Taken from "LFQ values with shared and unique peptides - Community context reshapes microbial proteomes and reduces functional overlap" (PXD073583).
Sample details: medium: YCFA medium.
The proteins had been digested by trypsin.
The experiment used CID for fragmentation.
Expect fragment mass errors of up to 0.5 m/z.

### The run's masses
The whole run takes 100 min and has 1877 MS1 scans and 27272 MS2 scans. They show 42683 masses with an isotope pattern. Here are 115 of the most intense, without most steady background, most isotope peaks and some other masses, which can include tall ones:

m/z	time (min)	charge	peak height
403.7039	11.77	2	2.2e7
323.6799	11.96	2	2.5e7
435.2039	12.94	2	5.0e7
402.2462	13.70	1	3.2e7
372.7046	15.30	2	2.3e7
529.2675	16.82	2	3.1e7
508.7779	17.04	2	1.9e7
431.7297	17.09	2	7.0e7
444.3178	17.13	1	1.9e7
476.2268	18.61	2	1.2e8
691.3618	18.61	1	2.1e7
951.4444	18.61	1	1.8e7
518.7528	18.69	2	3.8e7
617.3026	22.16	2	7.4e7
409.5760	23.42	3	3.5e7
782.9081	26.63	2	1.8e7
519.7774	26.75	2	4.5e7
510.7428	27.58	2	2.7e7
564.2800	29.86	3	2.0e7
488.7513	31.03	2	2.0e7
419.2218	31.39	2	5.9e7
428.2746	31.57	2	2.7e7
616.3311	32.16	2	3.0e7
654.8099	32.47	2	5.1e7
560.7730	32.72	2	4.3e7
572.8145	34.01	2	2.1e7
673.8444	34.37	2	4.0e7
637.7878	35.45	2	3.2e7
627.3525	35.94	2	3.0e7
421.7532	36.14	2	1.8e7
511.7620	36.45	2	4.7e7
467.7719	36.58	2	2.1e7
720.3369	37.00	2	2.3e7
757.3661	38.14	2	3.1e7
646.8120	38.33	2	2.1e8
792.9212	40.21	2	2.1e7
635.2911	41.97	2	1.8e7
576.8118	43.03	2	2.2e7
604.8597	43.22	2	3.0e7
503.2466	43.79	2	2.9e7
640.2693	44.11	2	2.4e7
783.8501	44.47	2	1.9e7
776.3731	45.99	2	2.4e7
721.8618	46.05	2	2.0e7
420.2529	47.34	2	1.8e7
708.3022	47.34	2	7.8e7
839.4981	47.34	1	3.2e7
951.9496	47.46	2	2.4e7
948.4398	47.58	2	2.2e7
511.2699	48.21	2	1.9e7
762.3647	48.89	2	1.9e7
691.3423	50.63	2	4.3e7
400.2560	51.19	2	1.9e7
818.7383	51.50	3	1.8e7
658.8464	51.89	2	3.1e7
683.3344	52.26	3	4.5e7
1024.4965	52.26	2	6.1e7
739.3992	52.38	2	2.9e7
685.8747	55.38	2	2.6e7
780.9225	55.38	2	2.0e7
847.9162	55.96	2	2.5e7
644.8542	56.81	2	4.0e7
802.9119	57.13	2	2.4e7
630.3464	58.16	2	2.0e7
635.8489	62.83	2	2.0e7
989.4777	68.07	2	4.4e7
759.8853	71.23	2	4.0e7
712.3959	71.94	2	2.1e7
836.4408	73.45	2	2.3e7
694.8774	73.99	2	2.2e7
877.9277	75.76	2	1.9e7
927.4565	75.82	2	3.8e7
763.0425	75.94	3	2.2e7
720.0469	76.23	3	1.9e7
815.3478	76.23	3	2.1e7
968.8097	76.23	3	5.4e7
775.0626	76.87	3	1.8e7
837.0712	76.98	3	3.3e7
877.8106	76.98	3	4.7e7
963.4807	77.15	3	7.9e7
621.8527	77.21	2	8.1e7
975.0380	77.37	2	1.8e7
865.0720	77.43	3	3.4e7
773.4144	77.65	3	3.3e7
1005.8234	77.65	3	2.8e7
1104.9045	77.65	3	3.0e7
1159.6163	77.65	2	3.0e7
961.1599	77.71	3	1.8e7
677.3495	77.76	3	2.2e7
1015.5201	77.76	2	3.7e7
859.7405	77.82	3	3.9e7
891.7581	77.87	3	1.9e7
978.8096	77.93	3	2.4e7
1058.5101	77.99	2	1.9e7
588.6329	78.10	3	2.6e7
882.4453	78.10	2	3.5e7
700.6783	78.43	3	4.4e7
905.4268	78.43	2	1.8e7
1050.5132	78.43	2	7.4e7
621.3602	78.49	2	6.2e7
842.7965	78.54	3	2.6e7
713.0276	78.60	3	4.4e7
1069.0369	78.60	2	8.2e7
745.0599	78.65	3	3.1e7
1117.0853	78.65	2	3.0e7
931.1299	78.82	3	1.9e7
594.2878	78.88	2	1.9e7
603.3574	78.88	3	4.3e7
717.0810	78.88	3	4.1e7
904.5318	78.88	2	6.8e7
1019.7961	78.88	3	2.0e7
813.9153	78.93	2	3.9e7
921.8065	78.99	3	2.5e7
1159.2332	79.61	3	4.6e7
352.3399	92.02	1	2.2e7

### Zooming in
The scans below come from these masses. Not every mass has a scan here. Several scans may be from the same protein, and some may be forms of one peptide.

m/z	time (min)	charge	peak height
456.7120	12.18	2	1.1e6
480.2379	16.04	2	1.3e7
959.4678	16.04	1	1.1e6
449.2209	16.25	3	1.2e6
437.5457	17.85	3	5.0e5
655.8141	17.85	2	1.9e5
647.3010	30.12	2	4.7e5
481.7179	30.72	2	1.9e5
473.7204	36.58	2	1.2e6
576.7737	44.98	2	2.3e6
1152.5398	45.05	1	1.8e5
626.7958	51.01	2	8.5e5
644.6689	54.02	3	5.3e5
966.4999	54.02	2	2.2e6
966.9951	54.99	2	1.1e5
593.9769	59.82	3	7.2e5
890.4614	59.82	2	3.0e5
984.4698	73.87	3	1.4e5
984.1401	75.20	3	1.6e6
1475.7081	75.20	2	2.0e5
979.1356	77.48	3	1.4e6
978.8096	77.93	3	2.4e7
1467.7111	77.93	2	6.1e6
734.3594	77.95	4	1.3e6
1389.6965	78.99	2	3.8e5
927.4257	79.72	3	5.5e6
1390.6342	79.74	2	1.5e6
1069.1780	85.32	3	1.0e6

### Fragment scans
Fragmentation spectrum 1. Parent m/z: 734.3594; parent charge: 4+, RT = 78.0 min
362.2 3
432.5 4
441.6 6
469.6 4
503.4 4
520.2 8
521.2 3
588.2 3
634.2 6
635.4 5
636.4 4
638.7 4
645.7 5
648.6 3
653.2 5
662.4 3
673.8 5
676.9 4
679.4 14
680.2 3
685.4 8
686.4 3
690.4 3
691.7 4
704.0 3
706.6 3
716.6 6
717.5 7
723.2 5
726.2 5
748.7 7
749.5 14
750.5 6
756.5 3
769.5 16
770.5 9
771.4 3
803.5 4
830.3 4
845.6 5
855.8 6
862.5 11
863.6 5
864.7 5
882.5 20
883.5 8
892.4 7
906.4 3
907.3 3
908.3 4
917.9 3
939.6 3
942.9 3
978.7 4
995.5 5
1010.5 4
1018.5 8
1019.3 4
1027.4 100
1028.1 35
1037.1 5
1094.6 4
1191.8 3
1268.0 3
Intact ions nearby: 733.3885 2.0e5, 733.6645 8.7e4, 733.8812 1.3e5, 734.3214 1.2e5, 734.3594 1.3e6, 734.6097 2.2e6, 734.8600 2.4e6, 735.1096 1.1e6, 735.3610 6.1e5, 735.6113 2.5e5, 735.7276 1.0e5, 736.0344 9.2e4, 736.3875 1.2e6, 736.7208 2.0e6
Annotation: {"y6": 749.5, "y7 +L": 862.5, "y16^2+": 978.7, "y17^2+ +P": 1027.4, "b9": 769.5, "b10 +L": 882.5, "b12 +PD": 1094.6, "y4-18": 520.2, "y4-18 13C": 521.2, "y6 13C": 750.5, "b9 13C": 770.5, "y7 13C": 863.6, "b10 13C": 883.5}
Plausible peptides:
#1 LQAAAAADGLPDMAQAYNNWLNPYIDK, 0.90
Protein: Multiple sugar transport system substrate-binding protein (SAMN02745229_01938, A0A1M5Z3V3, Butyrivibrio fibrisolvens)

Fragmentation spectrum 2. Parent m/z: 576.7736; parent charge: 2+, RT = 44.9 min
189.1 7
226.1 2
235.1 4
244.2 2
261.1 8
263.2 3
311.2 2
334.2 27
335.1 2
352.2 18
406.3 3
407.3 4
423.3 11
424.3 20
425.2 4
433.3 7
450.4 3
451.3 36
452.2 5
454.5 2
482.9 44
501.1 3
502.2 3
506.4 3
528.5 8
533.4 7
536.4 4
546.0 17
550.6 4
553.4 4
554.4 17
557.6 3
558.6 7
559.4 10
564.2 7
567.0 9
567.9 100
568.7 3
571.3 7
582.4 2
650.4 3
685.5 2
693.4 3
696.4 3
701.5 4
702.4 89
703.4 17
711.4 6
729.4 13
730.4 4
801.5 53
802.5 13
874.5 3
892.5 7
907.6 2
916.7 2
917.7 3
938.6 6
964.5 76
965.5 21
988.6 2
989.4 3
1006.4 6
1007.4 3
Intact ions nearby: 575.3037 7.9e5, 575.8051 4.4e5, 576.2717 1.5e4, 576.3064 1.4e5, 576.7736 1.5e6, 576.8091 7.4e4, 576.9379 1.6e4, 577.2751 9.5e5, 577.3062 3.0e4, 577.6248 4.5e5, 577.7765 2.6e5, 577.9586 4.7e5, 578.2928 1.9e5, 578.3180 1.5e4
Annotation: {"y2 +NK": 261.1, "y3 +Y": 424.3, "y4 +F": 571.3, "y5 +M": 702.4, "y6 +V": 801.5, "y7 +Y": 964.5, "y7^2+": 482.9, "b2 +ST": 189.1, "b3 +Y": 352.2, "b4 +V": 451.3, "b5 +M": 582.4, "b6 +F": 729.4, "b7 +Y": 892.5, "b8 +N": 1006.4, "y2-17": 244.2, "y3-18": 406.3, "y3-17": 407.3, "b3-18": 334.2, "b4-18": 433.3, "b5-18": 564.2, "b6-18": 711.4, "b7-18": 874.5, "b8-17": 989.4, "a4": 423.3, "y4-17 or a5": 554.4, "precursor-18^2+": 567.9, "y3 13C": 425.2, "b4 13C": 452.2, "y5 13C": 703.4, "b6 13C": 730.4, "y6 13C": 802.5, "y7 13C": 965.5, "b8 13C": 1007.4}
Plausible peptides:
#1 STYVMFYNK, 0.99
Protein: Multiple sugar transport system substrate-binding protein (SAMN02745229_01938, A0A1M5Z3V3, Butyrivibrio fibrisolvens)

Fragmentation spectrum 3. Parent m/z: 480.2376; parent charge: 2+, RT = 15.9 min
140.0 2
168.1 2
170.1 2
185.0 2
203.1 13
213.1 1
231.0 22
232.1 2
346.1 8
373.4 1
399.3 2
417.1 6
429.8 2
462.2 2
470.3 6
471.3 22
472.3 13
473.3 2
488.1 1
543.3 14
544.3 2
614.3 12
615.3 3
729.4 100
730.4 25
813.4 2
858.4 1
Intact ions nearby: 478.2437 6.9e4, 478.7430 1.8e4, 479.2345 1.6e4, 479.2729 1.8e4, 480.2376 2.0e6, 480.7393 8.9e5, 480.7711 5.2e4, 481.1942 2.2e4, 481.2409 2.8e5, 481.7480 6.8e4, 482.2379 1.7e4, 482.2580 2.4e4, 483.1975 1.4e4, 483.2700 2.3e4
Annotation: {"y4": 472.3, "y5 +A": 543.3, "y6 +A": 614.3, "y7 +D": 729.4, "b2 +TE": 231.0, "b3 +D": 346.1, "b4 +A": 417.1, "b8": 813.4, "b2-18": 213.1, "b5-18": 470.3, "a2": 203.1, "precursor-18^2+": 471.3, "y4 13C": 473.3, "y5 13C": 544.3, "y6 13C": 615.3, "y7 13C": 730.4}
Plausible peptides:
#1 TEDAAPVEK, 0.99
Protein: Multiple sugar transport system substrate-binding protein (SAMN02745229_01938, A0A1M5Z3V3, Butyrivibrio fibrisolvens)

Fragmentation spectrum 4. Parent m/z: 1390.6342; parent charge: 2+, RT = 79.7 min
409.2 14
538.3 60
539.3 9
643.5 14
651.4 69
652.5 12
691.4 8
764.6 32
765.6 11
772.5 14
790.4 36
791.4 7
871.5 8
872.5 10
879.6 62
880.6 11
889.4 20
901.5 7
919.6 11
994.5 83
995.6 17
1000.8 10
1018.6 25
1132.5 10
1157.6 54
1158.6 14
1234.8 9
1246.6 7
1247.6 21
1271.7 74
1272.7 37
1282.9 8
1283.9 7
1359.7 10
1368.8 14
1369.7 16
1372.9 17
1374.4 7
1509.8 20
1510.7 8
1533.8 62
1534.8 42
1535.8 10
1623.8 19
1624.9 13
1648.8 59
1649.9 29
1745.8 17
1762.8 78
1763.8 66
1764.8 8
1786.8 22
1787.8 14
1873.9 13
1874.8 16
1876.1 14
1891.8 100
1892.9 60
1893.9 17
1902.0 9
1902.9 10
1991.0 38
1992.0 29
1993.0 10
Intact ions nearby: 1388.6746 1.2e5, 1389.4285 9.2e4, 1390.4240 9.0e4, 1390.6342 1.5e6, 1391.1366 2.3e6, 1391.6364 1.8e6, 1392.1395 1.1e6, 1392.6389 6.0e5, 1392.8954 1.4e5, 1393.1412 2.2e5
Annotation: {"y3 +AYR": 409.2, "y4 +E": 538.3, "y5 +I": 651.4, "y6 +I": 764.6, "y7 +D": 879.6, "y8 +D": 994.5, "y9 +Y": 1157.6, "y10 +N": 1271.7, "y12 +FD": 1533.8, "y13 +D": 1648.8, "y14 +N": 1762.8, "y15 +E": 1891.8, "y16 +V": 1991.0, "b6": 643.5, "b7 +F": 790.4, "b9 +VE": 1018.6, "b10 +N": 1132.5, "b11 +D": 1247.6, "b13 +FD": 1509.8, "b14 +N": 1623.8, "b15 +Y": 1786.8, "b16 +D": 1902.0, "y11-17": 1369.7, "y14-17": 1745.8, "y15-17": 1874.8, "y21-18^2+": 1282.9, "b7-18": 772.5, "b8-18": 871.5, "b8-17": 872.5, "y15-18 or a16": 1873.9, "y4 13C": 539.3, "y5 13C": 652.5, "y6 13C": 765.6, "b7 13C": 791.4, "y7 13C": 880.6, "y8 13C": 995.6, "y9 13C": 1158.6, "y10 13C": 1272.7, "b13 13C": 1510.7, "y12 13C": 1534.8, "b14 13C": 1624.9, "y13 13C": 1649.9, "y14 13C": 1763.8, "b15 13C": 1787.8, "y15 13C": 1892.9, "b16 13C": 1902.9, "y16 13C": 1992.0}
Plausible peptides:
#1 VVDLTDFVENDFDNYDDIIEAYR, 0.99
Protein: Multiple sugar transport system substrate-binding protein (SAMN02745229_01938, A0A1M5Z3V3, Butyrivibrio fibrisolvens)

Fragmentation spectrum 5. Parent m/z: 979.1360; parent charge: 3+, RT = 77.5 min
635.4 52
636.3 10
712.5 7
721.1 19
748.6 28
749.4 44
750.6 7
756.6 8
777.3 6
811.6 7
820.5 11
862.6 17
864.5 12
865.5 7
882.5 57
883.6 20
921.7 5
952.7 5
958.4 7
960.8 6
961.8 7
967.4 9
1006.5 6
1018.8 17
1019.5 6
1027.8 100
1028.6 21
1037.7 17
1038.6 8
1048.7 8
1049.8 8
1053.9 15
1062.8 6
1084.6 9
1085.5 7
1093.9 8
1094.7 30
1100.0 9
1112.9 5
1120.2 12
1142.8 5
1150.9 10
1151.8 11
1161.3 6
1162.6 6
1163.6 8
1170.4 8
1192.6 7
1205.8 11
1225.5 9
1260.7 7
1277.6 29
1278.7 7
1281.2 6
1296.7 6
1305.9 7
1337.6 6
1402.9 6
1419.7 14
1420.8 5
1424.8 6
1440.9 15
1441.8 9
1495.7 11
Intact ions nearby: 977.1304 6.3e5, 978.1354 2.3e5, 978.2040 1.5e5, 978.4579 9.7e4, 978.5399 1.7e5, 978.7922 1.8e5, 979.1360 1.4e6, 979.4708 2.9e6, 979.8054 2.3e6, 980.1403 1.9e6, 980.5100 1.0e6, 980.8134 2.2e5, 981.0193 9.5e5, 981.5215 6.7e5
Compared with scan 1, this peptide measures about 0.98 Da heavier. Shared peaks include scan 1's b10, b12, y6, y7 and y17^2+.
Annotation: {"y5": 635.4, "y6 +N": 749.4, "y7 +L": 862.6, "y8 +W": 1048.7, "y9 +N": 1162.6, "y10 +N[Deamidated]": 1277.6, "y11 +Y": 1440.9, "y11^2+": 721.1, "y13^2+ +QA": 820.5, "y15^2+ +MA": 921.7, "y17^2+ +PD": 1027.8, "y20^2+ +DGL": 1170.4, "y21^2+ +A": 1205.8, "b8": 712.5, "b10 +GL": 882.5, "b12 +PD": 1094.7, "b13 +M": 1225.5, "b14 +A": 1296.7, "b15 +Q": 1424.8, "b16 +A": 1495.7, "b16^2+": 748.6, "b20^2+": 1037.7, "b24^2+": 1281.2, "y10-17": 1260.7, "b10-18": 864.5, "y5 13C": 636.3, "y6 13C": 750.6, "b10 13C": 883.6, "y11 13C": 1441.8}
Plausible peptides:
#1 LQAAAAADGLPDMAQAYN[Deamidated]NWLNPYIDK, 0.50
#2 LQAAAAADGLPDMAQAYNN[Deamidated]WLNPYIDK, 0.45
Protein: Multiple sugar transport system substrate-binding protein (SAMN02745229_01938, A0A1M5Z3V3, Butyrivibrio fibrisolvens)

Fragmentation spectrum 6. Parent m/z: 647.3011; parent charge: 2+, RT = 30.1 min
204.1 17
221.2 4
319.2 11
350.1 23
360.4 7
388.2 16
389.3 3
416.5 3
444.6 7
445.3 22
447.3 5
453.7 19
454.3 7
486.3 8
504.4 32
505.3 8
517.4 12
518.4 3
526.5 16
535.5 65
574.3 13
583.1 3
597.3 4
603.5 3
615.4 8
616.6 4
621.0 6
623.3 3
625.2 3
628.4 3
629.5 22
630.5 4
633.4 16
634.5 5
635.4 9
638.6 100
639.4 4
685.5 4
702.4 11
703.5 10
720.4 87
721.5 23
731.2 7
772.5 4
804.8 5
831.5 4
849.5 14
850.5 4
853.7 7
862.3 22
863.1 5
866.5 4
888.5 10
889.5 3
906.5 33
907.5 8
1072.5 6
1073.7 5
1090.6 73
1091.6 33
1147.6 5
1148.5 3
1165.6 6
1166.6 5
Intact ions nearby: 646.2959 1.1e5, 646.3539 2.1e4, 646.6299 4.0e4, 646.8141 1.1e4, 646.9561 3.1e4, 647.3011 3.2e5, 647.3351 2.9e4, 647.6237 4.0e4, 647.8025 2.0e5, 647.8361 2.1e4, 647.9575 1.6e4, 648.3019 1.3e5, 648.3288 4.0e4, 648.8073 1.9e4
Annotation: {"y2 +GK": 204.1, "y3 +D": 319.2, "y4 +K": 447.3, "y5 +G": 504.4, "y6 +E": 633.4, "y7 +S": 720.4, "y8 +E": 849.5, "y9 +G": 906.5, "y9^2+": 453.7, "y10^2+ +Y": 535.5, "b3 +[Gln->pyro-Glu]-QLY": 388.2, "b4 +G": 445.3, "b5 +E": 574.3, "b10": 1090.6, "b11 +G": 1147.6, "y5-18": 486.3, "y6-18": 615.4, "y7-18": 702.4, "y8-18": 831.5, "y9-18": 888.5, "y10-18^2+": 526.5, "y11-17": 1165.6, "b7-18": 772.5, "b10-18": 1072.5, "a3": 360.4, "precursor-18^2+": 638.6, "b3 13C": 389.3, "y5 13C": 505.3, "y6-18 13C": 616.6, "y6 13C": 634.5, "y7 13C": 721.5, "y8 13C": 850.5, "y9 13C": 907.5, "b10 13C": 1091.6, "b11 13C": 1148.5, "y11-17 13C": 1166.6}
Plausible peptides:
#1 [Gln->pyro-Glu]-QLYGESEGKDGK, 0.99
Protein: Glucose-6-phosphate isomerase (pgi, A0AA37I4M7, Xylanibacter ruminicola)

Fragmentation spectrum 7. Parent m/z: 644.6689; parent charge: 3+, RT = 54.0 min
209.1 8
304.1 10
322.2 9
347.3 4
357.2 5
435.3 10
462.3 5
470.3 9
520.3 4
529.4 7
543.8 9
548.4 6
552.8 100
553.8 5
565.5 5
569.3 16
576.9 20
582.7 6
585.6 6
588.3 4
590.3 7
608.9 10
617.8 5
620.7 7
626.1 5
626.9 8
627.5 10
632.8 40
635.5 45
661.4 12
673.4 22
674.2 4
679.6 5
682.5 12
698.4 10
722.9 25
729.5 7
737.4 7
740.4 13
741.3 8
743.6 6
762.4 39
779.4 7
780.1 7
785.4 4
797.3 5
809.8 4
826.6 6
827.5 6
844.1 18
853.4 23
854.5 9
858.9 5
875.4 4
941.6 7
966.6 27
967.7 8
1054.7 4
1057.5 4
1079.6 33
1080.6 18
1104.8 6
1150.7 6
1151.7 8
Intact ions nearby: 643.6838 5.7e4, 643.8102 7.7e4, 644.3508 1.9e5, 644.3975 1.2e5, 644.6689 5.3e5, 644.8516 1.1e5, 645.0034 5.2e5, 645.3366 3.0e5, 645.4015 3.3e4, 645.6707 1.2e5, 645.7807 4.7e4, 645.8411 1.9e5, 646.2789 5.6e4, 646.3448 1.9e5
Annotation: {"y5": 590.3, "y6 +A": 661.4, "y7 +T": 762.4, "y8 +L": 875.4, "y12^2+": 617.8, "y13^2+ +E": 682.5, "y16^2+ +ELV": 853.4, "b4": 470.3, "b5 +V": 569.3, "b6 +E": 698.4, "b7 +S": 785.4, "b10 +GNT": 1057.5, "b10^2+": 529.4, "b14^2+": 729.5, "y12-18^2+": 608.9, "y13-18^2+": 673.4, "y14-18^2+": 722.9, "y16-18^2+": 844.1, "b10-18^2+": 520.3, "b11-18^2+": 576.9, "b12-18^2+": 627.5, "b16-18^2+": 827.5}
Plausible peptides:
#1 LNELVESGNTLTADTLNK, 0.99
Protein: Oligopeptidase F (SAMN02745229_00304, A0A1M5QH76, Butyrivibrio fibrisolvens)

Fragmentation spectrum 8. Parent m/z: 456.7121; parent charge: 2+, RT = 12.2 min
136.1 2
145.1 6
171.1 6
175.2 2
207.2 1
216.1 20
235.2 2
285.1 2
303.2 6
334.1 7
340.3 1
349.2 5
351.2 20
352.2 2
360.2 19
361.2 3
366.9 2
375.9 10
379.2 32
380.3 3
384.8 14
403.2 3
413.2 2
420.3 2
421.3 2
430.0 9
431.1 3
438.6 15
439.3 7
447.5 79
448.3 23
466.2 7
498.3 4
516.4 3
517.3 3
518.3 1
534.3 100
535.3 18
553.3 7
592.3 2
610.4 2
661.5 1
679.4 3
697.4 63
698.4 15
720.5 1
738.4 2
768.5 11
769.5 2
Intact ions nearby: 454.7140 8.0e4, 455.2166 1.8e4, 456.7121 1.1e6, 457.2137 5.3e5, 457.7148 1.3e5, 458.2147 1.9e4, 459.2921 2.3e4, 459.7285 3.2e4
Annotation: {"y1 +R": 175.2, "y3 +GA": 303.2, "y4 +G": 360.2, "y6 +SS": 534.3, "y7 +Y": 697.4, "y8 +A": 768.5, "y8^2+": 384.8, "y9^2+ +G": 413.2, "b2 +SG": 145.1, "b3 +A": 216.1, "b4 +Y": 379.2, "b5 +S": 466.2, "b6 +S": 553.3, "b9 +GGA": 738.4, "y6-18": 516.4, "y6-17": 517.3, "y7-18": 679.4, "y8-18^2+": 375.9, "b7-18": 592.3, "a4": 351.2, "precursor-18^2+": 447.5, "imm. Y": 136.1, "b4 13C": 380.3, "y6-17 13C": 518.3, "y6 13C": 535.3, "y7 13C": 698.4, "y8 13C": 769.5}
Plausible peptides:
#1 SGAYSSGGAR, 0.99
Protein: Oligopeptidase F (SAMN02745229_00304, A0A1M5QH76, Butyrivibrio fibrisolvens)

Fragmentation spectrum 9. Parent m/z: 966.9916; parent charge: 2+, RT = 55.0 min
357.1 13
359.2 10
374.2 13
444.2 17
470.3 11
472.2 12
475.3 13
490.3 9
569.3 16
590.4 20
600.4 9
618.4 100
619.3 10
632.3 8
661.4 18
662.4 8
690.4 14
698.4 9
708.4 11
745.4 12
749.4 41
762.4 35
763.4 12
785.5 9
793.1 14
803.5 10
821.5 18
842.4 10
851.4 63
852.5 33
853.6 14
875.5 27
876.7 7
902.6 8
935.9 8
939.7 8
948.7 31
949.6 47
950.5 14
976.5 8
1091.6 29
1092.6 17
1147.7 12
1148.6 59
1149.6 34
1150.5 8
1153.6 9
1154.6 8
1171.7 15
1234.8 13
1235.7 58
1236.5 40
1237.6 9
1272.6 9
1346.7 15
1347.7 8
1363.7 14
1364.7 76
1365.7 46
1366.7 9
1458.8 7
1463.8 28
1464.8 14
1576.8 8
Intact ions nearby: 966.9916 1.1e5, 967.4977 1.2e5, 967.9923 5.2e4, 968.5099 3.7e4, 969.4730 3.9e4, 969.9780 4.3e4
Against scan 7, the neutral mass is about 0.98 Da heavier. Shared peaks include that scan's b4, b5, b6, b7, y5, y6, y7 and y8.
Annotation: {"y3 +LNK": 374.2, "y4 +T": 475.3, "y5 +D": 590.4, "y6 +A": 661.4, "y7 +T": 762.4, "y8 +L": 875.5, "y9 +T": 976.5, "y10 +N[Deamidated]": 1091.6, "y11 +G": 1148.6, "y12 +S": 1235.7, "y12^2+": 618.4, "y13 +E": 1364.7, "y14 +V": 1463.8, "y15 +L": 1576.8, "b3 +LNE": 357.1, "b4 +L": 470.3, "b5 +V": 569.3, "b6 +E": 698.4, "b7 +S": 785.5, "b8 +G": 842.4, "b11 +N[Deamidated]TL": 1171.7, "b12 +T": 1272.6, "b14 +AD": 1458.8, "y7-17": 745.4, "y13-18": 1346.7, "b11-18": 1153.6, "y6 13C": 662.4, "y7 13C": 763.4, "y10 13C": 1092.6, "y11 13C": 1149.6, "y12 13C": 1236.5, "y13 13C": 1365.7, "y14 13C": 1464.8}
Plausible peptides:
#1 LNELVESGN[Deamidated]TLTADTLNK, 0.99
Protein: Oligopeptidase F (SAMN02745229_00304, A0A1M5QH76, Butyrivibrio fibrisolvens)

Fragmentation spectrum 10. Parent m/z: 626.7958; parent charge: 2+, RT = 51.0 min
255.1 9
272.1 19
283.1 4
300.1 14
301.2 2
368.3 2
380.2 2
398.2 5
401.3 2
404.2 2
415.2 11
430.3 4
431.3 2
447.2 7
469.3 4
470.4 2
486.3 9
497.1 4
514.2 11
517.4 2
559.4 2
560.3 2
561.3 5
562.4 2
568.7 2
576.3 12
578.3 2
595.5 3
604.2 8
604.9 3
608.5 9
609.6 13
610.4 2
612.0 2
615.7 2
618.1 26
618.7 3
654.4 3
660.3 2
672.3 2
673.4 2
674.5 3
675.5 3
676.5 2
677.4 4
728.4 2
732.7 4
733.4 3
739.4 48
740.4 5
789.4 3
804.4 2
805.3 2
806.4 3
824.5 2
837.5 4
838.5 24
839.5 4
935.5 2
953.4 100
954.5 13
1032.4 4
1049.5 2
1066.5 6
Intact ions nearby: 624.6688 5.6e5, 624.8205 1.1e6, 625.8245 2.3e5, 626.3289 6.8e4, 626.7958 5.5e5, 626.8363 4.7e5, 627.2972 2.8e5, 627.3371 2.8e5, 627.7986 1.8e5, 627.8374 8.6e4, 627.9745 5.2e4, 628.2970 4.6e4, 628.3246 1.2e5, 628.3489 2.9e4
Annotation: {"y4": 447.2, "y5 +E": 576.3, "y6 +Y": 739.4, "y7 +V": 838.5, "y8 +D": 953.4, "y9 +L": 1066.5, "b2 +WL": 300.1, "b3 +D": 415.2, "b4 +V": 514.2, "b5 +Y": 677.4, "b6 +E": 806.4, "y4-17": 430.3, "b3-17": 398.2, "b8-17": 1032.4, "a2": 272.1, "a4": 486.3, "precursor-18^2+": 618.1, "y6 13C": 740.4, "y7 13C": 839.5, "y8 13C": 954.5}
Plausible peptides:
#1 WLDVYENEGK, 0.98
Protein: Oligopeptidase F (SAMN02745229_00304, A0A1M5QH76, Butyrivibrio fibrisolvens)

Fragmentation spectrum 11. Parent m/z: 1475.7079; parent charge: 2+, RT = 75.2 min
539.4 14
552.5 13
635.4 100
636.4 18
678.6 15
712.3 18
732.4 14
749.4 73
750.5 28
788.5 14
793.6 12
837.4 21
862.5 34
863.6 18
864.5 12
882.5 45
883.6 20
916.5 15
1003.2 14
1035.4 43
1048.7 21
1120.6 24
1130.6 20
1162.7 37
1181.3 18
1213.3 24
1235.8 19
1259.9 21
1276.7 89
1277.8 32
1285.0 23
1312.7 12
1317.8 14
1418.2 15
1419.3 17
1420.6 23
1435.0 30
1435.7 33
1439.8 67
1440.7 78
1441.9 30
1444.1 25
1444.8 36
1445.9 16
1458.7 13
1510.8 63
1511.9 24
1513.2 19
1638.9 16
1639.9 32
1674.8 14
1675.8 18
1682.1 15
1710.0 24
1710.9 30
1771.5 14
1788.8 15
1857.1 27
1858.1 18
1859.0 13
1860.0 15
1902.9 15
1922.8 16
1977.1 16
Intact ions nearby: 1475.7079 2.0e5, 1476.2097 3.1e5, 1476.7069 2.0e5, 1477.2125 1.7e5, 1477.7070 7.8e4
Compared with scan 1, this peptide measures about 15.99 Da heavier. The peaks in common include scan 1's b10, y6 and y7. Moved by the same mass, divided by the ion's charge: that scan's y17^2+ to 1035.4.
Annotation: {"y5": 635.4, "y6 +N": 749.4, "y7 +L": 862.5, "y8 +W": 1048.7, "y9 +N": 1162.7, "y10 +N": 1276.7, "y11 +Y": 1439.8, "y12 +A": 1510.8, "y13 +Q": 1638.9, "y14 +A": 1710.0, "y15 +M[Oxidation]": 1857.1, "y17^2+ +PD": 1035.4, "y21^2+": 1213.3, "y26^2+": 1419.3, "b10": 882.5, "b14": 1312.7, "b15 +Q": 1440.7, "b17 +AY": 1674.8, "b18 +N": 1788.8, "b19 +N": 1902.9, "y6-17": 732.4, "y5 13C": 636.4, "y6 13C": 750.5, "y7 13C": 863.6, "b10 13C": 883.6, "y10 13C": 1277.8, "b15 13C": 1441.9, "y12 13C": 1511.9, "b17 13C": 1675.8, "y14 13C": 1710.9, "y15 13C": 1858.1}
Plausible peptides:
#1 LQAAAAADGLPDM[Oxidation]AQAYNNWLNPYIDK, 0.99
Protein: Multiple sugar transport system substrate-binding protein (SAMN02745229_01938, A0A1M5Z3V3, Butyrivibrio fibrisolvens)

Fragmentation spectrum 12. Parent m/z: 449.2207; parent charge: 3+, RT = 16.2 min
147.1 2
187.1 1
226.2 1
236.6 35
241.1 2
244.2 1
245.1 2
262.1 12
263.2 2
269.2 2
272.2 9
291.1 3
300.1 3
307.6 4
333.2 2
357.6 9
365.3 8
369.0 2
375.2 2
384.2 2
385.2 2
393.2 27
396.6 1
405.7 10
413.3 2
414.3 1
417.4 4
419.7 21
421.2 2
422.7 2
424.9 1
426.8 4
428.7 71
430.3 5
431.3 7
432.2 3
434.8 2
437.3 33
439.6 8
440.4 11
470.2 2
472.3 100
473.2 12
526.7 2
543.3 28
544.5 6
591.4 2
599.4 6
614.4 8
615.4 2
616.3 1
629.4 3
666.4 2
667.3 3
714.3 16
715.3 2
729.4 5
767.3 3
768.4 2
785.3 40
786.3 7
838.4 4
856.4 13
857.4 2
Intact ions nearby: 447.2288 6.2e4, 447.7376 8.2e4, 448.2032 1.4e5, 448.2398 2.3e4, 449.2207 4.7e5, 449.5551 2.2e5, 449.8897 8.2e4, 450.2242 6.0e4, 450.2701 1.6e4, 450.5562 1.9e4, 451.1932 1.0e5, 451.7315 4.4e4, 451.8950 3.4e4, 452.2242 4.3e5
Against scan 3, this peptide measures about 386.18 Da heavier. Shared peaks include that scan's y4, y5, y6 and y7.
Annotation: {"y1 +K": 147.1, "y4 +PVE": 472.3, "y4^2+": 236.6, "y5 +A": 543.3, "y5^2+": 272.2, "y6 +A": 614.4, "y6^2+": 307.6, "y7 +D": 729.4, "y7^2+": 365.3, "b4-18": 470.2, "b5-18": 599.4, "b6-18": 714.3, "b7-18": 785.3, "b7-18^2+": 393.2, "b8-18": 856.4, "b8-18^2+": 428.7, "y4 13C": 473.2, "y6 13C": 615.4, "b6-18 13C": 715.3, "b7-18 13C": 786.3, "b8-18 13C": 857.4}
Plausible peptides:
#1 EEKTEDAAPVEK, 0.99
Protein: Multiple sugar transport system substrate-binding protein (SAMN02745229_01938, A0A1M5Z3V3, Butyrivibrio fibrisolvens)

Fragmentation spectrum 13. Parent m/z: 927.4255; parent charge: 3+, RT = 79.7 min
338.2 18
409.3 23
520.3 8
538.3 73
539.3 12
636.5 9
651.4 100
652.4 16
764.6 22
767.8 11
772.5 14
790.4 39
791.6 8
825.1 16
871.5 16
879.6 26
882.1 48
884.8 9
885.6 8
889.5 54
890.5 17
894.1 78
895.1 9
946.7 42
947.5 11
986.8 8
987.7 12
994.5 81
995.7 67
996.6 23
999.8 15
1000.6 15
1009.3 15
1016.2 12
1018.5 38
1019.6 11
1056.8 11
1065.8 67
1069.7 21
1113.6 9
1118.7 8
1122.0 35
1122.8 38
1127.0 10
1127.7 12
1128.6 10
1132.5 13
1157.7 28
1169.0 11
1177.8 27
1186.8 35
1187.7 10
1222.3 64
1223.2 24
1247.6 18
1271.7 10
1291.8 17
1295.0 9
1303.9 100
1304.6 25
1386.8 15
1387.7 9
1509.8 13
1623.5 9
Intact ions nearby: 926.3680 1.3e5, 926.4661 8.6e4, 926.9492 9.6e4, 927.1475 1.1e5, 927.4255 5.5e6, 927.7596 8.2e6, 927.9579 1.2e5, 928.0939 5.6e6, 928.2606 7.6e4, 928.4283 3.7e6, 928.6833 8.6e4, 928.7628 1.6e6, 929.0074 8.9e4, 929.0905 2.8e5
Same neutral mass as scan 4, in a different charge state and at about the same time. The peaks in common include scan 4's y3, y4, y5, y6, y7, y8, y9 and y10.
Annotation: {"y2 +YR": 338.2, "y3 +A": 409.3, "y4 +E": 538.3, "y5 +I": 651.4, "y6 +I": 764.6, "y7 +D": 879.6, "y8 +D": 994.5, "y9 +Y": 1157.7, "y10 +N": 1271.7, "y10^2+": 636.5, "y11 +D": 1386.8, "y12^2+ +F": 767.8, "y13^2+ +D": 825.1, "y14^2+ +N": 882.1, "y15^2+ +E": 946.7, "y17^2+ +FV": 1069.7, "y18^2+ +D": 1127.0, "y21^2+ +DLT": 1291.8, "b7": 790.4, "b8 +V": 889.5, "b9 +E": 1018.5, "b10 +N": 1132.5, "b11 +D": 1247.6, "b13 +FD": 1509.8, "b15^2+ +NY": 894.1, "b17^2+ +DD": 1009.3, "b18^2+ +I": 1065.8, "b19^2+ +I": 1122.0, "b20^2+ +E": 1186.8, "b21^2+ +A": 1222.3, "b22^2+ +Y": 1303.9, "y4-18": 520.3, "b7-18": 772.5, "b8-18": 871.5, "y19^2+ or b20-18^2+": 1177.8, "y4 13C": 539.3, "y5 13C": 652.4, "b7 13C": 791.6, "b8 13C": 890.5, "b9 13C": 1019.6, "y11 13C": 1387.7}
Plausible peptides:
#1 VVDLTDFVENDFDNYDDIIEAYR, 0.99
Protein: Multiple sugar transport system substrate-binding protein (SAMN02745229_01938, A0A1M5Z3V3, Butyrivibrio fibrisolvens)

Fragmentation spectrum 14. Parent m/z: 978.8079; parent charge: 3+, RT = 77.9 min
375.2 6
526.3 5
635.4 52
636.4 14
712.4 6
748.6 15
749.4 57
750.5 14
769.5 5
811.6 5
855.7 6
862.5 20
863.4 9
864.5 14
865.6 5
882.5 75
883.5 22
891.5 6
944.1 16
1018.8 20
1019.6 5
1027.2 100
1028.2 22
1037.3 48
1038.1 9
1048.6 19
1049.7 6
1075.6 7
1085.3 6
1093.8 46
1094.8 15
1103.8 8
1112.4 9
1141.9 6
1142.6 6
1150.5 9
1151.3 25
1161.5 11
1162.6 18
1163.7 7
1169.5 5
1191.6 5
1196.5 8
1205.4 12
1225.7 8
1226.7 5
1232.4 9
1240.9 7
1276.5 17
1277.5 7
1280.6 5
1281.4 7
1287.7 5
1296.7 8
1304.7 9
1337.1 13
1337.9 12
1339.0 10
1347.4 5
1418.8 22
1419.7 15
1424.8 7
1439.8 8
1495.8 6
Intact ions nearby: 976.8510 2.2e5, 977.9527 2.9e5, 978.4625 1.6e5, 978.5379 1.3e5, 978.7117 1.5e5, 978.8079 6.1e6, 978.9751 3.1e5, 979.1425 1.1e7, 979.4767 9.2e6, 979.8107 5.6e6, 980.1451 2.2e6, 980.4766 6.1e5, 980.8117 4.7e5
Same neutral mass as scan 1, in a different charge state and at about the same time. Recurring here: that scan's b9, b10, y6, y7 and y17^2+.
Annotation: {"y3 +IDK": 375.2, "y5 +PY": 635.4, "y6 +N": 749.4, "y7 +L": 862.5, "y8 +W": 1048.6, "y9 +N": 1162.6, "y11 +YN": 1439.8, "y14^2+ +AQA": 855.7, "y17^2+ +PDM": 1027.2, "y19^2+ +GL": 1112.4, "y20^2+ +D": 1169.5, "y21^2+ +A": 1205.4, "y22^2+ +A": 1240.9, "y25^2+ +AAA": 1347.4, "b6": 526.3, "b8 +AD": 712.4, "b9 +G": 769.5, "b10 +L": 882.5, "b13 +PDM": 1225.7, "b14 +A": 1296.7, "b15 +Q": 1424.8, "b16 +A": 1495.8, "b16^2+": 748.6, "b19^2+ +YNN": 944.1, "b20^2+ +W": 1037.3, "b21^2+ +L": 1093.8, "b22^2+ +N": 1150.5, "b24^2+ +PY": 1280.6, "b25^2+ +I": 1337.1, "b10-18": 864.5, "y10 or y23^2+": 1276.5, "y5 13C": 636.4, "y6 13C": 750.5, "y7 13C": 863.4, "b10-18 13C": 865.6, "b10 13C": 883.5, "y8 13C": 1049.7, "y9 13C": 1163.7, "b13 13C": 1226.7}
Plausible peptides:
#1 LQAAAAADGLPDMAQAYNNWLNPYIDK, 0.99
Protein: Multiple sugar transport system substrate-binding protein (SAMN02745229_01938, A0A1M5Z3V3, Butyrivibrio fibrisolvens)

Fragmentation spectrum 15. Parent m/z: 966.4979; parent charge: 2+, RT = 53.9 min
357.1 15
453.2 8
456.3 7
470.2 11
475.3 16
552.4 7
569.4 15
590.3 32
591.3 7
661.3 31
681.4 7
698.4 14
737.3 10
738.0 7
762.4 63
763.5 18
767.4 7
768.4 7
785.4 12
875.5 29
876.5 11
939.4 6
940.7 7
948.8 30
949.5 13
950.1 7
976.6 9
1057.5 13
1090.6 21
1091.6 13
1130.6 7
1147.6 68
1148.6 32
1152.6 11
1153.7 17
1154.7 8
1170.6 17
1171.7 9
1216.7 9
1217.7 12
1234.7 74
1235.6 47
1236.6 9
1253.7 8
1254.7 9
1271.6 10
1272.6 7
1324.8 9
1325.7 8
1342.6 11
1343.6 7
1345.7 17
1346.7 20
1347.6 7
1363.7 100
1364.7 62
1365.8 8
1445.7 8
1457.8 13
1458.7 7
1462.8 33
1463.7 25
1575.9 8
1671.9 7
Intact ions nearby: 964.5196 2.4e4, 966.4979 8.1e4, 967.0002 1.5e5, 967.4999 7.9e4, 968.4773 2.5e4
Same neutral mass as scan 7, in a different charge state and at about the same time. Shared peaks include scan 7's b5, b6, b7, b10, y5, y6, y7 and y8.
Annotation: {"y4": 475.3, "y5 +D": 590.3, "y6 +A": 661.3, "y7 +T": 762.4, "y8 +L": 875.5, "y9 +T": 976.6, "y10 +N": 1090.6, "y11 +G": 1147.6, "y12 +S": 1234.7, "y13 +E": 1363.7, "y14 +V": 1462.8, "y15 +L": 1575.9, "b3 +LNE": 357.1, "b4 +L": 470.2, "b5 +V": 569.4, "b6 +E": 698.4, "b7 +S": 785.4, "b10 +GNT": 1057.5, "b11 +L": 1170.6, "b12 +T": 1271.6, "b13 +A": 1342.6, "b14 +D": 1457.8, "b16 +TL": 1671.9, "y11-17": 1130.6, "y12-18": 1216.7, "y12-17": 1217.7, "y13-18": 1345.7, "y13-17": 1346.7, "y14-17": 1445.7, "b4-17": 453.2, "b5-17": 552.4, "b6-17": 681.4, "b7-18": 767.4, "b7-17": 768.4, "b9-17": 939.4, "b11-18": 1152.6, "b12-18": 1253.7, "b12-17": 1254.7, "y5 13C": 591.3, "y7 13C": 763.5, "y8 13C": 876.5, "y10 13C": 1091.6, "y11 13C": 1148.6, "b11 13C": 1171.7, "y12 13C": 1235.6, "b12 13C": 1272.6, "b13 13C": 1343.6, "y13-17 13C": 1347.6, "y13 13C": 1364.7, "b14 13C": 1458.7, "y14 13C": 1463.7}
Plausible peptides:
#1 LNELVESGNTLTADTLNK, 0.99
Protein: Oligopeptidase F (SAMN02745229_00304, A0A1M5QH76, Butyrivibrio fibrisolvens)

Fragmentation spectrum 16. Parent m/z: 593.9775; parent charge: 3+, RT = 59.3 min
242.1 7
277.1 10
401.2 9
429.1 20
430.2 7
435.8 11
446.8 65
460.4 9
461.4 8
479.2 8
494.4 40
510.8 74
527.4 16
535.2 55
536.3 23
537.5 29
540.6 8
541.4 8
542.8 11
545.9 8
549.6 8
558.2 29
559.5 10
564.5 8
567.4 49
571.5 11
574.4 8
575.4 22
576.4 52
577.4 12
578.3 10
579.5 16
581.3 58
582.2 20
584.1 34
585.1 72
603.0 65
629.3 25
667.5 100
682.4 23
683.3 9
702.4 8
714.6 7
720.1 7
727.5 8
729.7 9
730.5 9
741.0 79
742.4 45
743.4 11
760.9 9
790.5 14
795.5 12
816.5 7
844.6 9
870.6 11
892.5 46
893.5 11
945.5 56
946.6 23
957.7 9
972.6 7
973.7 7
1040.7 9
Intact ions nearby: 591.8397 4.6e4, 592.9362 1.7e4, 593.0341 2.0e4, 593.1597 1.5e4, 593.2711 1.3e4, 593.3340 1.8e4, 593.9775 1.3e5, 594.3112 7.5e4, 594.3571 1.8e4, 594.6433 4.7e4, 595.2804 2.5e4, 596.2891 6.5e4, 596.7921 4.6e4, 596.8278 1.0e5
Annotation: {"y6": 682.4, "y7 +L": 795.5, "y8 +P": 892.5, "y8^2+": 446.8, "y9^2+ +K": 510.8, "y10^2+ +I": 567.4, "y11^2+ +A": 603.0, "y12^2+ +E": 667.5, "y13^2+ +F": 741.0, "y13^3+": 494.4, "y14^2+ +V": 790.5, "y14^3+": 527.4, "b5": 576.4, "y4-17": 479.2, "b6-18": 629.3, "b7-18": 742.4, "b8-18^2+": 435.8, "b5-18 or y10-18^2+": 558.2, "b5 13C": 577.4, "y6 13C": 683.3, "b7-18 13C": 743.4, "y8 13C": 893.5}
Plausible peptides:
#1 EAVFEAIKPLGEDYAK, 0.99
Protein: Oligopeptidase F (SAMN02745229_00304, A0A1M5QH76, Butyrivibrio fibrisolvens)

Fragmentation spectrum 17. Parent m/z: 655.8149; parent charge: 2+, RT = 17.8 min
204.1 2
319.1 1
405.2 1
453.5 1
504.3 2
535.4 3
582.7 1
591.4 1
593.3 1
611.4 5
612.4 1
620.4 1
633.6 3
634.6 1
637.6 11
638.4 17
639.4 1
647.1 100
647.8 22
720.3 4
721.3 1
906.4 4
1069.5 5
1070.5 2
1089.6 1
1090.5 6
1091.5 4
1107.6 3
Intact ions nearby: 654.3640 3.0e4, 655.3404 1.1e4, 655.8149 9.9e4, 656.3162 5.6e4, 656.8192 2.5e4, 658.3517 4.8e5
Relative to scan 6, this peptide measures about 17.03 Da heavier. The peaks in common include scan 6's y3, y5, y7, y9 and y10^2+. Moved by the same mass: that scan's b10 to 1107.6.
Annotation: {"y3 +DGK": 319.1, "y5 +GK": 504.3, "y7 +SE": 720.3, "y9 +GE": 906.4, "y10 +Y": 1069.5, "y10^2+": 535.4, "b10": 1107.6, "b10-17": 1090.5, "precursor-18^2+": 647.1, "precursor-17^2+": 647.8, "y7 13C": 721.3, "y10 13C": 1070.5, "b10-17 13C": 1091.5}
Plausible peptides:
#1 QLYGESEGKDGK, 0.99
Protein: Glucose-6-phosphate isomerase (pgi, A0AA37I4M7, Xylanibacter ruminicola)

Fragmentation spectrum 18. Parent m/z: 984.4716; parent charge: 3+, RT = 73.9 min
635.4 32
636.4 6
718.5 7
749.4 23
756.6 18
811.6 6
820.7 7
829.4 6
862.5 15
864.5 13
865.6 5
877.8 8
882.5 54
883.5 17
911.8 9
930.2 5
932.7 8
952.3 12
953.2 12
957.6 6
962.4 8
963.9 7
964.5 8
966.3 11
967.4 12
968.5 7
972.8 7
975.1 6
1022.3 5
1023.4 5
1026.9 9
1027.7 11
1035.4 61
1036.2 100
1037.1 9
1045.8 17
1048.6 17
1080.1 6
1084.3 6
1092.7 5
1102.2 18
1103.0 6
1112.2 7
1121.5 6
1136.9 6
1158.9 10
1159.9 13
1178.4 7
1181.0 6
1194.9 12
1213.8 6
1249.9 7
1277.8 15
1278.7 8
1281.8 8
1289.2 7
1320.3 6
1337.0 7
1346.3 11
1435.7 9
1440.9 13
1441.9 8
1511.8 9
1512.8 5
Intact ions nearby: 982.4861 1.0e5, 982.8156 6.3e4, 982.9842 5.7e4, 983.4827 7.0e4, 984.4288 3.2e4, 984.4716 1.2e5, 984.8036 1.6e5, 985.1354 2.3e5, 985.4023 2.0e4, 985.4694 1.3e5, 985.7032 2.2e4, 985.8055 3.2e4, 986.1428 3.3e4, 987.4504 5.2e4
Annotation: {"y5": 635.4, "y6 +N": 749.4, "y7 +L": 862.5, "y8 +W": 1048.6, "y10 +N[Deamidated]N": 1277.8, "y17^2+": 1035.4, "y21^2+": 1213.8, "y24^2+ +AAA": 1320.3, "b10": 882.5, "b20^2+": 1045.8, "b21^2+ +L": 1102.2, "b24^2+ +NPY": 1289.2, "b10-18": 864.5, "b16^2+ or y12^2+": 756.6, "y11 or b15": 1440.9, "y12 or b16": 1511.8, "y5 13C": 636.4, "b10-18 13C": 865.6, "b10 13C": 883.5, "y10 13C": 1278.7}
Plausible peptides:
#1 LQAAAAADGLPDM[Oxidation]AQAYN[Deamidated]NWLNPYIDK, 0.50
#2 LQAAAAADGLPDM[Oxidation]AQAYNN[Deamidated]WLNPYIDK, 0.40
Protein: Multiple sugar transport system substrate-binding protein (SAMN02745229_01938, A0A1M5Z3V3, Butyrivibrio fibrisolvens)

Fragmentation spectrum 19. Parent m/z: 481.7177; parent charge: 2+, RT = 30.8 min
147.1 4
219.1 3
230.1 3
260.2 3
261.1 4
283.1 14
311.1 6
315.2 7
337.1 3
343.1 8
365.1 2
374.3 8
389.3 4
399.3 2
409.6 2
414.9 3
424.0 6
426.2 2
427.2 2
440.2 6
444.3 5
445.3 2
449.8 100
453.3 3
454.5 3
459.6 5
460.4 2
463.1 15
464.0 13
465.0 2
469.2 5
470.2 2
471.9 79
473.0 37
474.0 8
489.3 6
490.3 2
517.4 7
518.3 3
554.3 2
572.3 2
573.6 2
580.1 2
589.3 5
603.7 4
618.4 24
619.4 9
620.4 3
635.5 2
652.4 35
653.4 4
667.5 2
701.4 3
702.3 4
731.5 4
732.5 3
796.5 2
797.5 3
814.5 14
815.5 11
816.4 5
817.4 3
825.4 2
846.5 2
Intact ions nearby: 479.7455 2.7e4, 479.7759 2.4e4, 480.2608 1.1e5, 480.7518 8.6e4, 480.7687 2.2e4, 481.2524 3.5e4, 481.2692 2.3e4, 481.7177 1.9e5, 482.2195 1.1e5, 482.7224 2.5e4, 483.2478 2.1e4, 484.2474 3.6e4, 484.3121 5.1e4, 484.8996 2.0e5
Annotation: {"y1 +K": 147.1, "y2 +N": 261.1, "y3 +L": 374.3, "y4 +D": 489.3, "y5 +Y": 652.4, "y6 +Y": 815.5, "b2 +M[Oxidation]Y": 311.1, "b4 +YD": 589.3, "b5 +L": 702.3, "y6-18": 797.5, "a2": 283.1, "y4 13C": 490.3, "y5 13C": 653.4}
Plausible peptides:
#1 M[Oxidation]YYDLNK, 0.99
Protein: Oligopeptidase F (SAMN02745229_00304, A0A1M5QH76, Butyrivibrio fibrisolvens)

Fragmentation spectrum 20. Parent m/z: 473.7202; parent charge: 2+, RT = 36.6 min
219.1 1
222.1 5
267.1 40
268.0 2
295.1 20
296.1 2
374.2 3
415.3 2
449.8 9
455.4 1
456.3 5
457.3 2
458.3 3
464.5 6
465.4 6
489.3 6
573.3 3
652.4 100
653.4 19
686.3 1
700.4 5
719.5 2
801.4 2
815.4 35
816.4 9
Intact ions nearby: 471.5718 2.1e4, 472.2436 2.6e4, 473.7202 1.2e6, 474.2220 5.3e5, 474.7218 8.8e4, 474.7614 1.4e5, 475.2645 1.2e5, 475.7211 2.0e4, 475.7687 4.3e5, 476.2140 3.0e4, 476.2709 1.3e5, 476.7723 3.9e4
Compared with scan 19, the neutral mass is about 16.00 Da lighter. The peaks in common include that scan's y3, y4, y5 and y6. Moved by the same mass: scan 19's b2 to 295.1, b4 to 573.3, b5 to 686.3.
Annotation: {"y3 +LNK": 374.2, "y4 +D": 489.3, "y5 +Y": 652.4, "y6 +Y": 815.4, "b2 +MY": 295.1, "b3 +Y": 458.3, "b4 +D": 573.3, "b5 +L": 686.3, "a2": 267.1, "y5 13C": 653.4, "y6 13C": 816.4}
Plausible peptides:
#1 MYYDLNK, 0.99
Protein: Oligopeptidase F (SAMN02745229_00304, A0A1M5QH76, Butyrivibrio fibrisolvens)

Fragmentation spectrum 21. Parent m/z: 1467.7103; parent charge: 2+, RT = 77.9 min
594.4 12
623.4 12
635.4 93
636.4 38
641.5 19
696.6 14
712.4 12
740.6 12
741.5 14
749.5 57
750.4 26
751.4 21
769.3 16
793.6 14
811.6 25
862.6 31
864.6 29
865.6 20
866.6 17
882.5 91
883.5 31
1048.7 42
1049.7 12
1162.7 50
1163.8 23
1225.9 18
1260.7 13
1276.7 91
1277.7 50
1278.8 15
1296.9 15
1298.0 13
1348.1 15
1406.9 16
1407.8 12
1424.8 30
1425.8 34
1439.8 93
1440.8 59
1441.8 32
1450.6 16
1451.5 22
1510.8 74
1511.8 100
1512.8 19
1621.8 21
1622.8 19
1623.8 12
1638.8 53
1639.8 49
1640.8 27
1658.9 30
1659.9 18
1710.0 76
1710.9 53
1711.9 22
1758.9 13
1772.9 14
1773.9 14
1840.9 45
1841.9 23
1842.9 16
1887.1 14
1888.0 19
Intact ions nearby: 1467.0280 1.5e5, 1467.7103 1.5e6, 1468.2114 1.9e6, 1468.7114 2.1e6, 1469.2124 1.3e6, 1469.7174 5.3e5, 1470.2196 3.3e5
The same neutral mass as scan 1, at another charge and at about the same time. Recurring here: scan 1's b9, b10, y6 and y7.
Annotation: {"y5": 635.4, "y6 +N": 749.5, "y7 +L": 862.6, "y8 +W": 1048.7, "y9 +N": 1162.7, "y10 +N": 1276.7, "y11 +Y": 1439.8, "y12 +A": 1510.8, "y13 +Q": 1638.8, "y14 +A": 1710.0, "y15 +M": 1840.9, "b8": 712.4, "b9 +G": 769.3, "b10 +L": 882.5, "b15": 1424.8, "b17 +AY": 1658.9, "b18 +N": 1772.9, "b19 +N": 1887.1, "y13-17": 1621.8, "b10-18": 864.6, "a9": 741.5, "y5 13C": 636.4, "y6 13C": 750.4, "b10 13C": 883.5, "y8 13C": 1049.7, "y9 13C": 1163.8, "y10 13C": 1277.7, "y11 13C": 1440.8, "y13-17 13C": 1622.8, "y13 13C": 1639.8, "b17 13C": 1659.9, "y14 13C": 1710.9, "b18 13C": 1773.9, "y15 13C": 1841.9, "b19 13C": 1888.0}
Plausible peptides:
#1 LQAAAAADGLPDMAQAYNNWLNPYIDK, 0.99
Protein: Multiple sugar transport system substrate-binding protein (SAMN02745229_01938, A0A1M5Z3V3, Butyrivibrio fibrisolvens)

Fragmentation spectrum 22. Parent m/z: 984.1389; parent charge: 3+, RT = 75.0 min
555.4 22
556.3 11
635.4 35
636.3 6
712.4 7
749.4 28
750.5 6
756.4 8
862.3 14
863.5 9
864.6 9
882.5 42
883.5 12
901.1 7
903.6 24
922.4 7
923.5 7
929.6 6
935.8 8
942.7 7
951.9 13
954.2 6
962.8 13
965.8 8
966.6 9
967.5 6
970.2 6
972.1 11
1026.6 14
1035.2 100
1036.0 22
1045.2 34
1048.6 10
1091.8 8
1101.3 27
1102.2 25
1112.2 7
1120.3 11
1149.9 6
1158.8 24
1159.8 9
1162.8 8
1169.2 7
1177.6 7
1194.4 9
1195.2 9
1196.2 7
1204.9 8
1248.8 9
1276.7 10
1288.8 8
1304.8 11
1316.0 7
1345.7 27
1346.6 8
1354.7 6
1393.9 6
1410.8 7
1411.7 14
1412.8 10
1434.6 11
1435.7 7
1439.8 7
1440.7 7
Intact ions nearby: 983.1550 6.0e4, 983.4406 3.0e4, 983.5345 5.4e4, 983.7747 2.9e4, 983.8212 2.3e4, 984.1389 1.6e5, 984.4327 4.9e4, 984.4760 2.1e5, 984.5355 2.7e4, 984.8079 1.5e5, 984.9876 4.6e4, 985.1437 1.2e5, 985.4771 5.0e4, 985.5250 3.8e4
Same neutral mass as scan 11, at another charge and at about the same time. The peaks in common include that scan's b15, y5, y6, y8, y9, y10, y11 and y17^2+.
Annotation: {"y5": 635.4, "y6 +N": 749.4, "y8 +WL": 1048.6, "y9 +N": 1162.8, "y10 +N": 1276.7, "y11 +Y": 1439.8, "y17^2+": 1035.2, "y18^2+ +L": 1091.8, "y19^2+ +G": 1120.3, "y20^2+ +D": 1177.6, "y22^2+ +AA": 1248.8, "b8": 712.4, "b10 +GL": 882.5, "b15": 1440.7, "b19^2+": 951.9, "b20^2+ +W": 1045.2, "b22^2+ +LN": 1158.8, "b24^2+ +PY": 1288.8, "y5 13C": 636.3, "y6 13C": 750.5, "b10 13C": 883.5}
Plausible peptides:
#1 LQAAAAADGLPDM[Oxidation]AQAYNNWLNPYIDK, 0.99
Protein: Multiple sugar transport system substrate-binding protein (SAMN02745229_01938, A0A1M5Z3V3, Butyrivibrio fibrisolvens)

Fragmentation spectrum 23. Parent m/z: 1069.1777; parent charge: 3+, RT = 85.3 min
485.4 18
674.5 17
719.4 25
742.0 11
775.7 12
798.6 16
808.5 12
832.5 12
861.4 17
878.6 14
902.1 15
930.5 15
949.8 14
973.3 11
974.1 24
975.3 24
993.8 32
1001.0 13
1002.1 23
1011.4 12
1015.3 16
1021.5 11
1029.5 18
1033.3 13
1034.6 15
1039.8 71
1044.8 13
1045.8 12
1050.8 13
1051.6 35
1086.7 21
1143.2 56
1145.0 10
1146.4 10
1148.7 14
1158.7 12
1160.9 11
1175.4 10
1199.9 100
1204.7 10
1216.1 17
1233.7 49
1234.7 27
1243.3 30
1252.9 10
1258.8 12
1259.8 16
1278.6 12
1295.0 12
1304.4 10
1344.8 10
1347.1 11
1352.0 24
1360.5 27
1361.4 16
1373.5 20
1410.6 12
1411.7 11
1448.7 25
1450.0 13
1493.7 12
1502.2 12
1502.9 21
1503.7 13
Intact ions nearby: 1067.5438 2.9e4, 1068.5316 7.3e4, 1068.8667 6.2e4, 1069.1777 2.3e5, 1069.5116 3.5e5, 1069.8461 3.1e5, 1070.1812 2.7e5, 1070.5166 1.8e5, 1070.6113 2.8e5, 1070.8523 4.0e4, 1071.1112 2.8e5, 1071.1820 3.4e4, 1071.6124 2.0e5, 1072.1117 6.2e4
Annotation: {"y9": 1034.6, "b7": 674.5, "b15^2+": 742.0, "b16^2+ +L": 798.6, "b19^2+ +DQF": 993.8, "b21^2+ +DA": 1086.7, "b22^2+ +L": 1143.2, "b23^2+ +I": 1199.9, "b24^2+ +S": 1243.3, "b26^2+ +EM": 1373.5, "b28^2+ +EE": 1502.2}
Plausible peptides:
#1 IAGVDMSTPAPIEEALDQFDALISEMEELA, 0.60
Protein: Oligopeptidase F (SAMN02745229_00304, A0A1M5QH76, Butyrivibrio fibrisolvens), if the peptide is right

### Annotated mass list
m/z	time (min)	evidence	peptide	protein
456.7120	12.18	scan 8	SGAYSSGGAR	Oligopeptidase F (A0A1M5QH76)
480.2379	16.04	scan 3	TEDAAPVEK	Multiple sugar transport system substrate-binding protein (A0A1M5Z3V3)
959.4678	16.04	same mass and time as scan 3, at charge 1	TEDAAPVEK	Multiple sugar transport system substrate-binding protein (A0A1M5Z3V3)
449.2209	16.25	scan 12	EEKTEDAAPVEK	Multiple sugar transport system substrate-binding protein (A0A1M5Z3V3)
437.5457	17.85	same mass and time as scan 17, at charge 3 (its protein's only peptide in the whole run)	QLYGESEGKDGK	pgi (rests on one peptide)
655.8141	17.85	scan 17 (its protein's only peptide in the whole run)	QLYGESEGKDGK	pgi (rests on one peptide)
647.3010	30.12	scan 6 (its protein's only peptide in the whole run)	[Gln->pyro-Glu]-QLYGESEGKDGK	pgi (rests on one peptide)
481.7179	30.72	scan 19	M[Oxidation]YYDLNK	Oligopeptidase F (A0A1M5QH76)
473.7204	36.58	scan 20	MYYDLNK	Oligopeptidase F (A0A1M5QH76)
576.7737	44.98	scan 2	STYVMFYNK	Multiple sugar transport system substrate-binding protein (A0A1M5Z3V3)
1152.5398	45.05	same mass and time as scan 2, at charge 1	STYVMFYNK	Multiple sugar transport system substrate-binding protein (A0A1M5Z3V3)
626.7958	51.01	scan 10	WLDVYENEGK	Oligopeptidase F (A0A1M5QH76)
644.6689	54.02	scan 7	LNELVESGNTLTADTLNK	Oligopeptidase F (A0A1M5QH76)
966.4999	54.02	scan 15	LNELVESGNTLTADTLNK	Oligopeptidase F (A0A1M5QH76)
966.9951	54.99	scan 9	LNELVESGN[Deamidated]TLTADTLNK	Oligopeptidase F (A0A1M5QH76)
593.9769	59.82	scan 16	EAVFEAIKPLGEDYAK	Oligopeptidase F (A0A1M5QH76)
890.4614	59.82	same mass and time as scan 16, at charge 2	EAVFEAIKPLGEDYAK	Oligopeptidase F (A0A1M5QH76)
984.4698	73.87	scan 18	LQAAAAADGLPDM[Oxidation]AQAYN[Deamidated]NWLNPYIDK (site uncertain)	Multiple sugar transport system substrate-binding protein (A0A1M5Z3V3)
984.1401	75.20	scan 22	LQAAAAADGLPDM[Oxidation]AQAYNNWLNPYIDK	Multiple sugar transport system substrate-binding protein (A0A1M5Z3V3)
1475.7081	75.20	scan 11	LQAAAAADGLPDM[Oxidation]AQAYNNWLNPYIDK	Multiple sugar transport system substrate-binding protein (A0A1M5Z3V3)
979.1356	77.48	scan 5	LQAAAAADGLPDMAQAYN[Deamidated]NWLNPYIDK (site uncertain)	Multiple sugar transport system substrate-binding protein (A0A1M5Z3V3)
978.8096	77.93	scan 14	LQAAAAADGLPDMAQAYNNWLNPYIDK	Multiple sugar transport system substrate-binding protein (A0A1M5Z3V3)
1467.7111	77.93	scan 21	LQAAAAADGLPDMAQAYNNWLNPYIDK	Multiple sugar transport system substrate-binding protein (A0A1M5Z3V3)
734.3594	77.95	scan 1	LQAAAAADGLPDMAQAYNNWLNPYIDK	Multiple sugar transport system substrate-binding protein (A0A1M5Z3V3)
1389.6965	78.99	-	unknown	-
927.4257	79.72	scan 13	VVDLTDFVENDFDNYDDIIEAYR	Multiple sugar transport system substrate-binding protein (A0A1M5Z3V3)
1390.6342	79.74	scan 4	VVDLTDFVENDFDNYDDIIEAYR	Multiple sugar transport system substrate-binding protein (A0A1M5Z3V3)
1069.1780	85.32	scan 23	IAGVDMSTPAPIEEALDQFDALISEMEELA (uncertain)	Oligopeptidase F (A0A1M5QH76), if the peptide is right

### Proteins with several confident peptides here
- Scans 1, 2, 3, 4, 5, 11, 12, 13, 14, 18, 21 and 22: 5 peptides of Multiple sugar transport system substrate-binding protein (SAMN02745229_01938, A0A1M5Z3V3, Butyrivibrio fibrisolvens). These scans cover residues 53-64, 117-166 and 183-191 of its 445 residues.
- Scans 7, 8, 9, 10, 15, 16, 19 and 20: 5 peptides of Oligopeptidase F (SAMN02745229_00304, A0A1M5QH76, Butyrivibrio fibrisolvens). These scans cover residues 325-340, 350-359, 361-370 and 471-495 of its 599 residues. Scan 23 may belong here too.